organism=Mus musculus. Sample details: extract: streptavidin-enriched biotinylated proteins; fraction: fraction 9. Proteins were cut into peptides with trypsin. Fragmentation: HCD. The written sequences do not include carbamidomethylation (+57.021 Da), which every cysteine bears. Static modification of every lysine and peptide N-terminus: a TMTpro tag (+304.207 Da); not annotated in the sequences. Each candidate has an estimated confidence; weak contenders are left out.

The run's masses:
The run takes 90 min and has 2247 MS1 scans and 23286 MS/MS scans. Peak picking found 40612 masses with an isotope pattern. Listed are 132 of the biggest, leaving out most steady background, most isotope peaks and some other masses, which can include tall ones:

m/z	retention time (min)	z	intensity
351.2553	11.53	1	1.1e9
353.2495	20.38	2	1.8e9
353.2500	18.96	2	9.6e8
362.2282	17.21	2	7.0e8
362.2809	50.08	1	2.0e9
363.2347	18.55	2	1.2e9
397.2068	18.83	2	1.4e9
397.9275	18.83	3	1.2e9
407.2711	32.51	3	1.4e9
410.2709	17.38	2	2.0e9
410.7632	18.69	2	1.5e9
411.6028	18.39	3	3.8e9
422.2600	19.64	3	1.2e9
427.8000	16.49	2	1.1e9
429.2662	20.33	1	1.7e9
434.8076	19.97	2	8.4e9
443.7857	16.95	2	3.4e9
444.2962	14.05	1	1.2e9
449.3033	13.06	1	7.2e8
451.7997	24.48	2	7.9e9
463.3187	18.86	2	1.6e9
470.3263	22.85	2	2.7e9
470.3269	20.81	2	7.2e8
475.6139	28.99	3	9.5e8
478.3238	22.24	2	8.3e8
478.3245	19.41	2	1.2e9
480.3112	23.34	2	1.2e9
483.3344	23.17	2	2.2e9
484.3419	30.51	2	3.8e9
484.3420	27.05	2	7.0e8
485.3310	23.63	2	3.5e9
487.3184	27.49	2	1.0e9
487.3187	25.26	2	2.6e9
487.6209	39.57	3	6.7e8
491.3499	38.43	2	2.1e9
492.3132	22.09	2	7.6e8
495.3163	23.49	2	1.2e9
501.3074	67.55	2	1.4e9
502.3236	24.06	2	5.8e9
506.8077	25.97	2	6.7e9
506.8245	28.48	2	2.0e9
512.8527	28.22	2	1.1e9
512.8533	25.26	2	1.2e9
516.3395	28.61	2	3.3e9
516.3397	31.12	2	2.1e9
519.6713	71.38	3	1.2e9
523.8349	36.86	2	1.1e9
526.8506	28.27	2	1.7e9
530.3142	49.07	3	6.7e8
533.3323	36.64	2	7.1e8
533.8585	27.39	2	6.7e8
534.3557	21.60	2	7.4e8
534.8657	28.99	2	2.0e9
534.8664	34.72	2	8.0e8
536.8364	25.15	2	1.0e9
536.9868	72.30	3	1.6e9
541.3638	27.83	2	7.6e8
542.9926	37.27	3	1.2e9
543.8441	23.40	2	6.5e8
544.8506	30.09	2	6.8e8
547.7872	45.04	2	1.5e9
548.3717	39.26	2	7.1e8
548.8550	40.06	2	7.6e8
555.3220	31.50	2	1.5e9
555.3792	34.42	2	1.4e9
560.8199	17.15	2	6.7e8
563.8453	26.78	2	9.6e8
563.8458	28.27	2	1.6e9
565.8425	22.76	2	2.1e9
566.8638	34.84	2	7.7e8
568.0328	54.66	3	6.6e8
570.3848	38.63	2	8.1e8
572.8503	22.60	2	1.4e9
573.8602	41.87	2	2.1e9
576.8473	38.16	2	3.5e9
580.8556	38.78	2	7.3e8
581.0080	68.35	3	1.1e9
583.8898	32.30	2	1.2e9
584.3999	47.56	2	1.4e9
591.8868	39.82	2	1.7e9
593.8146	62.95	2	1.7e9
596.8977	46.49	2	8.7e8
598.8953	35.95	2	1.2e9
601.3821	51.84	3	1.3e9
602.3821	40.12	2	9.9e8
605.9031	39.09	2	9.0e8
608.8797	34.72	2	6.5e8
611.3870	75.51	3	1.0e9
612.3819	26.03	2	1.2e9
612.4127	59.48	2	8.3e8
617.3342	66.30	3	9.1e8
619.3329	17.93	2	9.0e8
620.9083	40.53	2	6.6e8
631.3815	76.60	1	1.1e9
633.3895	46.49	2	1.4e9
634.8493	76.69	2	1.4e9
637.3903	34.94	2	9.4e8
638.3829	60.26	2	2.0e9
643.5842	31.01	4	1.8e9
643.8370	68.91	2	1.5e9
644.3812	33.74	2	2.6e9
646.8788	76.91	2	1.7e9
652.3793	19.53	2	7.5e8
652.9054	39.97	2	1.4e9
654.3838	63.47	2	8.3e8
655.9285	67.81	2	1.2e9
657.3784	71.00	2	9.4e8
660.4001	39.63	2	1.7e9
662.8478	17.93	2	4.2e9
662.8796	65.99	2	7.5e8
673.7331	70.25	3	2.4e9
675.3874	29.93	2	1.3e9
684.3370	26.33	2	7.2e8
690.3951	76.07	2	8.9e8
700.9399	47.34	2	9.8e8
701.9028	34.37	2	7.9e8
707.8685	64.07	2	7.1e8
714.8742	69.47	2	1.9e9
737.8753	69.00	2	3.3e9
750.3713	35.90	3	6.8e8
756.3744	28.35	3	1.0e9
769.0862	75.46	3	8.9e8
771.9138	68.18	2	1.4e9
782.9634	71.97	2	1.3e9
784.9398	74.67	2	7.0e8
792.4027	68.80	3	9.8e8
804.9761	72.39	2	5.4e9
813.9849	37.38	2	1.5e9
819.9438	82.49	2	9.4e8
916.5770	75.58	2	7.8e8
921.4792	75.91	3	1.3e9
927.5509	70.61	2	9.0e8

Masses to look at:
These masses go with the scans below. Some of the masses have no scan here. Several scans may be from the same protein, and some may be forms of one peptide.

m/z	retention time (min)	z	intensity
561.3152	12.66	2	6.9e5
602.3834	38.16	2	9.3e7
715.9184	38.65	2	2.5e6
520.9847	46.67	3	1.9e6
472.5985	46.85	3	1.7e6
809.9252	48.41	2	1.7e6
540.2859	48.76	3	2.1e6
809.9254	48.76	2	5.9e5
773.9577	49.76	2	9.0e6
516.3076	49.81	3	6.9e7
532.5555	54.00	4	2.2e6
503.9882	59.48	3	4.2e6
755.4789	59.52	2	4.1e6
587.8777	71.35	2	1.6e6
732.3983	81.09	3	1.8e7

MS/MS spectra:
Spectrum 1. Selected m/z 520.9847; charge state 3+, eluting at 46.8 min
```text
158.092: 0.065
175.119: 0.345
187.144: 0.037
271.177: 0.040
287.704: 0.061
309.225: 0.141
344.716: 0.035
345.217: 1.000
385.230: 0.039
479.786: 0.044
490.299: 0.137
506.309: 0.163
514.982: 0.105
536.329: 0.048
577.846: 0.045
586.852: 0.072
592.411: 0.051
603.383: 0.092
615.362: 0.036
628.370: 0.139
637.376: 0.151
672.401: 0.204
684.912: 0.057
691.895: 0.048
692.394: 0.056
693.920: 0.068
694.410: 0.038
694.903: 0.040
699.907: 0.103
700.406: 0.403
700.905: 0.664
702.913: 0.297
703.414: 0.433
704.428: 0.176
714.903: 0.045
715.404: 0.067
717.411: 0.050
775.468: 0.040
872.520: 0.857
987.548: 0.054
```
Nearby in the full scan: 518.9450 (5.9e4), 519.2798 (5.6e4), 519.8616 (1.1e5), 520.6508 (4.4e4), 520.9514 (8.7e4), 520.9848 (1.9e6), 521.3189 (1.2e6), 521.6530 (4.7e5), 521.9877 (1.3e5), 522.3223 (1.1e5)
Fragment matches: 345.22 = b3^2 | 872.52 = y8 | 175.12 = y1 | 672.40 = b3-NH3 | 704.43 = y6 | 637.38 = b9^2 | 628.37 = b9-H2O^2 | 490.30 = y4 | 514.98 = precursor-H2O^3 | 603.38 = y5 | 586.85 = b8^2 | 693.92 = b10^2 | 158.09 = y1-NH3 | 287.70 = b2^2 | 684.91 = b10-H2O^2 | 987.55 = y9 | 536.33 = b7^2 | 577.85 = b8-H2O^2 | 479.79 = b6^2 | 775.47 = y7 | 271.18 = y2-NH3 | 385.23 = b4-NH3^2
Peptide candidates: {"LRDPATITTLR": "near certain, 99%"}
Protein: Serine/threonine-protein phosphatase 2A 55 kDa regulatory subunit B beta isoform (Ppp2r2b, Q6ZWR4)

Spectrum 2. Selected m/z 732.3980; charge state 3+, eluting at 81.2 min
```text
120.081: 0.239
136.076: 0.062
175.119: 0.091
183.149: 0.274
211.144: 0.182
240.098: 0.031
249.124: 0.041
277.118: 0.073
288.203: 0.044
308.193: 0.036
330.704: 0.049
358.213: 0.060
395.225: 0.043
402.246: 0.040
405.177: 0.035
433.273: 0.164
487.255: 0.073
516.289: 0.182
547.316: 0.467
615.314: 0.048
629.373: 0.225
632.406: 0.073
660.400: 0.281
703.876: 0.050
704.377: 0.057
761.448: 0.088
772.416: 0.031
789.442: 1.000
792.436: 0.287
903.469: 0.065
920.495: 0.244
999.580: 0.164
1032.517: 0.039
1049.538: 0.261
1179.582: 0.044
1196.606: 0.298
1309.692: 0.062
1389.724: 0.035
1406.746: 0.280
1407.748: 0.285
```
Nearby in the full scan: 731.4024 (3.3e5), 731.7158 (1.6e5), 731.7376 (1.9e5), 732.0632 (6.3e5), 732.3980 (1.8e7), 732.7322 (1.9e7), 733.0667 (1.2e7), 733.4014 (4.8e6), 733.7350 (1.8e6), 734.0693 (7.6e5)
Fragment matches: 789.44 = b4 | 547.32 = b2 | 1196.61 = y9 | 792.44 = y6 | 1407.75 = y11+i | 660.40 = b3 | 1406.75 = y11 | 183.15 = internal PL-CO | 1049.54 = y8 | 920.50 = y7 | 120.08 = imm. F | 629.37 = y5 | 516.29 = y4 | 211.14 = internal PL | 433.27 = b1 | 999.58 = b6 | 175.12 = y1 | 761.45 = a4 | 277.12 = internal FE | 487.26 = internal EPLF | 632.41 = a3 | 903.47 = y7-NH3 | 136.08 = imm. Y | 1309.69 = y10 | 358.21 = internal PLF | 704.38 = y11^2+i | 703.88 = y11^2 | 615.31 = internal PLFEQ | 288.20 = y2 | 1179.58 = y9-NH3 | 249.12 = internal FE-CO | 402.25 = y3 | 1032.52 = y8-NH3 | 1389.72 = y11-NH3 | 405.18 = internal FEQ | 772.42 = b4-NH3
Peptide candidates: {"QNLEPLFEQYINNLR": "near certain, 99%"}
Protein: Keratin, type II cytoskeletal 5 (KRT5, P13647, Homo sapiens) (or a close relative), a common contaminant

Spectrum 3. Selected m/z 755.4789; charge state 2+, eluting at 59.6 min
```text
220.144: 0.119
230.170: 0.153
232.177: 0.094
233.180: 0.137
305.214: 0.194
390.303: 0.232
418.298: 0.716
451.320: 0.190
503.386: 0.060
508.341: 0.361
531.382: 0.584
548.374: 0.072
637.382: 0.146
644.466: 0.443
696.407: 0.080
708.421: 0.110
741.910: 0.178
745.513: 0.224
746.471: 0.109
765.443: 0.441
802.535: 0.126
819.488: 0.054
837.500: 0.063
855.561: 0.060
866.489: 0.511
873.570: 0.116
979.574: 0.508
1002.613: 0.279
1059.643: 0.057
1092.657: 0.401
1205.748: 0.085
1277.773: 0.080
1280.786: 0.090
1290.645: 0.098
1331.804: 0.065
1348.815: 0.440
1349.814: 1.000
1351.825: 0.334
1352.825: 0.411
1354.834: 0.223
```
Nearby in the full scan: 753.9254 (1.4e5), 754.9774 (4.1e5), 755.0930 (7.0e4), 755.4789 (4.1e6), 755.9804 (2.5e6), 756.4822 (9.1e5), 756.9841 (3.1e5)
Fragment matches: 418.30 = b1 | 531.38 = b2 | 866.49 = y6 | 979.57 = y7 | 644.47 = b3 | 765.44 = y5 | 1092.66 = y8 | 508.34 = y2 | 1002.61 = b7 | 390.30 = a1 | 745.51 = b4 | 305.21 = whole tag | 451.32 = y1 | 637.38 = y3 | 802.54 = b5 | 873.57 = b6 | 708.42 = y4 | 746.47 = precursor-H2O^2 | 855.56 = b6-H2O | 503.39 = a2 | 1059.64 = b8
Peptide candidates: {"LILTGAEGK": "near certain, 99%"}
Protein: Anaphase-promoting complex subunit 5 (Anapc5, Q8BTZ4)

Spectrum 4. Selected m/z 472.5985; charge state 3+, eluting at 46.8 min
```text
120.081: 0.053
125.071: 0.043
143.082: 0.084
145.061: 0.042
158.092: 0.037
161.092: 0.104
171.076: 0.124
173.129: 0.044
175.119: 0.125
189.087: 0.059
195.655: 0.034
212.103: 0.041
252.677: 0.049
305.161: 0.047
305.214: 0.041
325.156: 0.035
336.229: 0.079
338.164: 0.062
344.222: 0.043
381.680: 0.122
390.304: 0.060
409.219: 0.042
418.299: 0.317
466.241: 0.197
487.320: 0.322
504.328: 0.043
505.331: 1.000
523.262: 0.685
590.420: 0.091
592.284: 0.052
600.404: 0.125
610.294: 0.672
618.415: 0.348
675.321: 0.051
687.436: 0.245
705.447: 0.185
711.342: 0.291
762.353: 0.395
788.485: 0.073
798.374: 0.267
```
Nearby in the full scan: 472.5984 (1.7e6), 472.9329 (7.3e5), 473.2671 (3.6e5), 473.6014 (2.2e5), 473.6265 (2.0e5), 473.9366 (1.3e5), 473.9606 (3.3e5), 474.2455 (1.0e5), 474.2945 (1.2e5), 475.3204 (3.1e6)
Fragment matches: 505.33 = b2 | 523.26 = y5 | 610.29 = y6 | 618.42 = b3 | 487.32 = b2-H2O | 418.30 = b1 | 711.34 = y7 | 798.37 = y8 | 687.44 = b4-H2O | 466.24 = y4 | 705.45 = b4 | 600.40 = b3-H2O | 175.12 = y1 | 171.08 = internal ST-H2O | 161.09 = internal ST-CO | 590.42 = a3 | 788.49 = b5-H2O | 390.30 = a1 | 189.09 = internal ST | 120.08 = imm. F | 592.28 = y6-H2O | 305.16 = y2-NH3 | 145.06 = internal SG | 409.22 = y3 | 305.21 = whole tag | 158.09 = y1-NH3
Peptide candidates: {"ISISTSGGSFR": "near certain, 99%"}
Protein: Keratin, type II cytoskeletal 5 (KRT5, P13647, Homo sapiens) (or a close relative), a common contaminant

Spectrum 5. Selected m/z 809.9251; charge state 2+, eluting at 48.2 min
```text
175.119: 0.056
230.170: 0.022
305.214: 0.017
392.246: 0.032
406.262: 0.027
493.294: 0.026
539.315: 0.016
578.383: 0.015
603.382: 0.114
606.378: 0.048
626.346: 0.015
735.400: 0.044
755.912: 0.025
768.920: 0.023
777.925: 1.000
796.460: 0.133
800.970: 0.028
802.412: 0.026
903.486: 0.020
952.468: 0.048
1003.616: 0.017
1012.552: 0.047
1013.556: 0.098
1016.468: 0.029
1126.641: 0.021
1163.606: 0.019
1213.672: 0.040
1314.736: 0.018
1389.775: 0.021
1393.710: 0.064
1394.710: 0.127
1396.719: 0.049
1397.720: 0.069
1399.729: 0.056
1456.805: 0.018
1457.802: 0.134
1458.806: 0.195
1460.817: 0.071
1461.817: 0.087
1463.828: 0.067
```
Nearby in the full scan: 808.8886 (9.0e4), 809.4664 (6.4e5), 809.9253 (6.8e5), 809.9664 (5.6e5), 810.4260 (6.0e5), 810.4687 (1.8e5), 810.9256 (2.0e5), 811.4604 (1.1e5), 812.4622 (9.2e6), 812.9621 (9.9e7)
Fragment matches: 777.93 = precursor-CH4SO^2 | 603.38 = y5 | 175.12 = y1 | 952.47 = b6-CH4SO | 392.25 = b1 | 1016.47 = b6 | 1163.61 = y10-CH4SO | 305.21 = whole tag | 539.32 = b2 | 626.35 = b3
Peptide candidates: {"SFSM[Oxidation]QDLTTIR": "very likely, 90%"}
Protein: Receptor expression-enhancing protein 1 (Reep1, Q8BGH4)

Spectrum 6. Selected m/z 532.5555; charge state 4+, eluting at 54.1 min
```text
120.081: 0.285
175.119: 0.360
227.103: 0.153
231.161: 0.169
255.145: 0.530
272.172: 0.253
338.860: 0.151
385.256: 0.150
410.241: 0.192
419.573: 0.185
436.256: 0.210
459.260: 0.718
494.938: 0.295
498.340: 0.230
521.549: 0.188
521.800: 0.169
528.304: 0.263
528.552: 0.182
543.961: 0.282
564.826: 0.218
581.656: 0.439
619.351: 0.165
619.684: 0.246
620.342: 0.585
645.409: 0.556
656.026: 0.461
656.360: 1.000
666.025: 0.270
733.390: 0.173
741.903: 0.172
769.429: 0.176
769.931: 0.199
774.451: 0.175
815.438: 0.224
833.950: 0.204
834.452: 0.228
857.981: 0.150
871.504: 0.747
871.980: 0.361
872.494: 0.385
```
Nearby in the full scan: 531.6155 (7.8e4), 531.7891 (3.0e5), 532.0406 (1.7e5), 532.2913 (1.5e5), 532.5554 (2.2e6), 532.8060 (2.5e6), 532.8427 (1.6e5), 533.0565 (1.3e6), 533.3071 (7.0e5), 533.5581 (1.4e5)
Fragment matches: 871.50 = y7 | 459.26 = b5-NH3^2 | 620.34 = b8-NH3^2 | 645.41 = y5 | 255.15 = y2-NH3 | 581.66 = b12^3 | 871.98 = b12^2 | 175.12 = y1 | 494.94 = b10^3 | 120.08 = imm. F | 543.96 = b11^3 | 528.30 = precursor-NH3^4 | 272.17 = y2 | 619.68 = b13^3+i | 498.34 = y4 | 834.45 = y14^2+i | 815.44 = b11^2 | 564.83 = b7^2 | 436.26 = y7^2 | 833.95 = y14^2 | 769.93 = y13^2+i | 419.57 = b8^3 | 528.55 = precursor-NH3^4+i | 769.43 = y13^2 | 774.45 = y6 | 733.39 = b10-NH3^2 | 741.90 = b10^2 | 231.16 = b1^2 | 619.35 = b13^3 | 227.10 = internal PE | 385.26 = y3
Peptide candidates: {"RESTRPPQPEFLLPR": "near certain, 99%"}
Protein: Caytaxin (Atcay, Q8BHE3)

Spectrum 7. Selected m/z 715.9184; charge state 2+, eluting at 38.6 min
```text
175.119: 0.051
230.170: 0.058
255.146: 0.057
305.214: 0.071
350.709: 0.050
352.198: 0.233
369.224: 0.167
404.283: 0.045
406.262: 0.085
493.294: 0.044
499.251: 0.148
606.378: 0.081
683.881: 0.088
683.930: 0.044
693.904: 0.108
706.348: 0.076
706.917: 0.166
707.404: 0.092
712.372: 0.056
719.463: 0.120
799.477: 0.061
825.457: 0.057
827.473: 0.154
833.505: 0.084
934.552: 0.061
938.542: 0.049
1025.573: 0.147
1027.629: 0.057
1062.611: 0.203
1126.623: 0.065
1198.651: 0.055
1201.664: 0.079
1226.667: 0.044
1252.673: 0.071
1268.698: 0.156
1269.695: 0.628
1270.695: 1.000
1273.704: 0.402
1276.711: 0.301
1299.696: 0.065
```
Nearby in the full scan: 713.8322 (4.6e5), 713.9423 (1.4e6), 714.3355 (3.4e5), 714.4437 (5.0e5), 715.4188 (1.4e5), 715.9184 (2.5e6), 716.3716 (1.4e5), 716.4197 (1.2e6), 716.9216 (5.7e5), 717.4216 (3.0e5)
Fragment matches: 352.20 = y3-NH3 | 1062.61 = b7 | 369.22 = y3 | 706.92 = precursor-H2O^2 | 1025.57 = y9 | 719.46 = b4 | 707.40 = precursor-NH3^2 | 406.26 = b1 | 833.51 = b5 | 606.38 = b3 | 305.21 = whole tag | 934.55 = b6 | 825.46 = y7 | 255.15 = y2-NH3 | 712.37 = y6 | 175.12 = y1 | 938.54 = y8 | 493.29 = b2
Peptide candidates: {"TSLLNTQPPR": "near certain, 99%"}
Protein: CLIP-associating protein 1 (Clasp1, Q80TV8)

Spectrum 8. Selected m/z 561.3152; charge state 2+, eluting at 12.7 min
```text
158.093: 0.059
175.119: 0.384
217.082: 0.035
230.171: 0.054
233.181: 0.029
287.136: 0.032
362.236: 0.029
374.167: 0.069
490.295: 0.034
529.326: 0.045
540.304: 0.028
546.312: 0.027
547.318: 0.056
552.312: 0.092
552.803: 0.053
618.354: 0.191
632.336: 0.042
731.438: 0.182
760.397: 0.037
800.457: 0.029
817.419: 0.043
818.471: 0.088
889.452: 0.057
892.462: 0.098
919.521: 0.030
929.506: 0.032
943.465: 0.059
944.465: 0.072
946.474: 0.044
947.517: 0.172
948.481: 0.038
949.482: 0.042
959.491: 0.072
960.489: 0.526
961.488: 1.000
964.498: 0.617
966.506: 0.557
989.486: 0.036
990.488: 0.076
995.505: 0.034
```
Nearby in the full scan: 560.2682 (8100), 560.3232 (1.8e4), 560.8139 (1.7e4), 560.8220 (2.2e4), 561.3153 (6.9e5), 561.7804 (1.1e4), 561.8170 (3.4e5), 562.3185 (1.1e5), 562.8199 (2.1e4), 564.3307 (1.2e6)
Fragment matches: 175.12 = y1 | 618.35 = b4 | 731.44 = b5 | 947.52 = b7 | 552.31 = precursor-H2O^2 | 818.47 = b6 | 374.17 = y3-NH3 | 158.09 = y1-NH3 | 547.32 = b3 | 552.80 = precursor-NH3^2 | 632.34 = y6 | 760.40 = y7 | 490.30 = b2 | 287.14 = y2-NH3 | 929.51 = b7-H2O | 919.52 = a7 | 362.24 = b1 | 800.46 = b6-H2O
Peptide candidates: {"GQGALSER": "near certain, 99%"}
Protein: Receptor expression-enhancing protein 1 (Reep1, Q8BGH4)

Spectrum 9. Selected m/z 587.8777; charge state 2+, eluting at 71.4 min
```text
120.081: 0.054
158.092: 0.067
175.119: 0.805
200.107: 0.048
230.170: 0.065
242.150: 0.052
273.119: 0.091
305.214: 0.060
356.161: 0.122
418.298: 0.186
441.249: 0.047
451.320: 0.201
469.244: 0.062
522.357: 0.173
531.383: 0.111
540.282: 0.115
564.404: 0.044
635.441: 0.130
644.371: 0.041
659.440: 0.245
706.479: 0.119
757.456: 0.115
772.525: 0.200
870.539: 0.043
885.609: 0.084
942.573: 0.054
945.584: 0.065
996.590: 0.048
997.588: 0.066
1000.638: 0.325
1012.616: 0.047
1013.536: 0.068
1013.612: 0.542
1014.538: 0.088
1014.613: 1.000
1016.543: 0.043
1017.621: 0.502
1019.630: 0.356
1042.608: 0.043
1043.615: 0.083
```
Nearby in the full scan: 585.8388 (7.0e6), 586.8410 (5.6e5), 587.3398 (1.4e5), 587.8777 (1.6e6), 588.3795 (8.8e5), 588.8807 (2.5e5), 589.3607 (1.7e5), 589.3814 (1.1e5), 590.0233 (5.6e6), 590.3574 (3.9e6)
Fragment matches: 175.12 = y1 | 1000.64 = b6 | 659.44 = b3 | 772.53 = b4 | 418.30 = b1 | 757.46 = y6 | 531.38 = b2 | 273.12 = y2-NH3 | 885.61 = b5 | 158.09 = y1-NH3 | 305.21 = whole tag | 644.37 = y5
Peptide candidates: {"LLQIIDR": "near certain, 99%"}
Protein: Beta-catenin-like protein 1 (Ctnnbl1, Q9CWL8)

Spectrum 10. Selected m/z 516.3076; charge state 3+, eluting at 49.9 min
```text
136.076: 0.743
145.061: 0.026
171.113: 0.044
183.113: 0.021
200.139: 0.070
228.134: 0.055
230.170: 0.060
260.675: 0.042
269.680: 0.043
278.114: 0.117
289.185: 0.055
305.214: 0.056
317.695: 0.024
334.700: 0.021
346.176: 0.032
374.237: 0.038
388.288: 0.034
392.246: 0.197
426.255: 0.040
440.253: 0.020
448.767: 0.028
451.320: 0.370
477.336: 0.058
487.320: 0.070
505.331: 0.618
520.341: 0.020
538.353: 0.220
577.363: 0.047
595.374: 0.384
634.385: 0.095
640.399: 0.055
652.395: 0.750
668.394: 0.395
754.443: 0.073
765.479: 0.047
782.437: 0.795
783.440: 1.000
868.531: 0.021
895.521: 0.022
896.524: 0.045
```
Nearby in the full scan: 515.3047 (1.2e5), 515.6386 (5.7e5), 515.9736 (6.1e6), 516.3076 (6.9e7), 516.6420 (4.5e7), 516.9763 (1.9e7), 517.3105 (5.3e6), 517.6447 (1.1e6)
Fragment matches: 782.44 = b4 | 652.40 = y4 | 136.08 = imm. Y | 505.33 = b2 | 668.39 = b3 | 595.37 = y3 | 451.32 = y1 | 538.35 = y2 | 392.25 = b1 | 278.11 = internal YN | 634.39 = y4-H2O | 754.44 = a4 | 200.14 = internal NL-CO | 487.32 = b2-H2O | 477.34 = a2 | 305.21 = whole tag | 228.13 = internal NL | 640.40 = a3 | 289.19 = y3-H2O^2 | 577.36 = y3-H2O | 765.48 = y5 | 171.11 = internal LG | 269.68 = y2^2 | 260.68 = y2-H2O^2 | 374.24 = y5-H2O^2 | 145.06 = internal GS | 317.70 = y4-H2O^2 | 895.52 = b5 | 520.34 = y2-H2O
Peptide candidates: {"SLYNLGGSK": "near certain, 99%"}
Protein: Keratin, type II cytoskeletal 5 (KRT5, P13647, Homo sapiens) (or a close relative), a common contaminant

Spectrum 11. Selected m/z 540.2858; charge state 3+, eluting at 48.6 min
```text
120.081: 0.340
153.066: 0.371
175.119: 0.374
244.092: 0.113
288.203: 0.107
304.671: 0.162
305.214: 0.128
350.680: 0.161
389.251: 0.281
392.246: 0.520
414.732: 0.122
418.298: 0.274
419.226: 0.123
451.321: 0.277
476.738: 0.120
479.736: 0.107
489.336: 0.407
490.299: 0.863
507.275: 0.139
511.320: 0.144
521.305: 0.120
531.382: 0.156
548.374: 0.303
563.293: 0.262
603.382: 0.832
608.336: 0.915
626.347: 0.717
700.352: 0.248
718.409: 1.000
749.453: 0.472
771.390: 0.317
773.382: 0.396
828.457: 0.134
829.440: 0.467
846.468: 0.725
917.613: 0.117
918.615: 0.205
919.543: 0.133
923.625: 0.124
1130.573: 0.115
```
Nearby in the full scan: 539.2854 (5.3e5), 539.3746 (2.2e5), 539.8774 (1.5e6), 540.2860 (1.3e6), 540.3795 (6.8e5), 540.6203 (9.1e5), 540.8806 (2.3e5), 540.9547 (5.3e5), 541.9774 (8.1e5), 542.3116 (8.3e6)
Same neutral mass as scan 5, at another charge and at about the same time. The peaks in common include scan 5's b1, b3, y1 and y5.
Fragment matches: 718.41 = y6 | 608.34 = b3-H2O | 490.30 = y4 | 603.38 = y5 | 846.47 = y7 | 626.35 = b3 | 392.25 = b1 | 829.44 = y7-NH3 | 773.38 = b4 | 175.12 = y1 | 120.08 = imm. F | 389.25 = y3 | 511.32 = a2 | 828.46 = y7-H2O | 305.21 = whole tag | 414.73 = y7-H2O^2 | 521.31 = b2-H2O | 244.09 = internal QD | 288.20 = y2
Peptide candidates: {"SFSM[Oxidation]QDLTTIR": "near certain, 99%"}
Protein: Receptor expression-enhancing protein 1 (Reep1, Q8BGH4)

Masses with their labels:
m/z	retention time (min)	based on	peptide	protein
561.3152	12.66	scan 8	GQGALSER	Reep1
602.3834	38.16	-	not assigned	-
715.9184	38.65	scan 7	TSLLNTQPPR	Clasp1
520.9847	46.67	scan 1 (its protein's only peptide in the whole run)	LRDPATITTLR	Ppp2r2b (rests on one peptide)
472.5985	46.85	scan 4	ISISTSGGSFR	KRT5 of Homo sapiens (or a close relative), a contaminant
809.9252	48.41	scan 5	SFSM[Oxidation]QDLTTIR	Reep1
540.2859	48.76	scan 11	SFSM[Oxidation]QDLTTIR	Reep1
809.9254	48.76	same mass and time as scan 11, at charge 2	SFSM[Oxidation]QDLTTIR	Reep1
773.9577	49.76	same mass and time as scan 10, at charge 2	SLYNLGGSK	KRT5 of Homo sapiens (or a close relative), a contaminant
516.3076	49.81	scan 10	SLYNLGGSK	KRT5 of Homo sapiens (or a close relative), a contaminant
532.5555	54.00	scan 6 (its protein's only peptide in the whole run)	RESTRPPQPEFLLPR	Atcay (rests on one peptide)
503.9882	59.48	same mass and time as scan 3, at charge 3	LILTGAEGK	Anapc5
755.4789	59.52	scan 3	LILTGAEGK	Anapc5
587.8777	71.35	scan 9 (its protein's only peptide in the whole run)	LLQIIDR	Ctnnbl1 (rests on one peptide)
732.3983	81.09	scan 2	QNLEPLFEQYINNLR	KRT5 of Homo sapiens (or a close relative), a contaminant

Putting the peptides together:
- Scans 2, 4 and 10: 3 peptides of Keratin, type II cytoskeletal 5 (KRT5, P13647, Homo sapiens), a common contaminant. These scans cover residues 64-72, 74-84 and 213-227 of its 590 residues.
- Scans 5, 8 and 11: 2 peptides of Receptor expression-enhancing protein 1 (Reep1, Q8BGH4). These scans cover residues 140-147 and 150-160 of its 201 residues.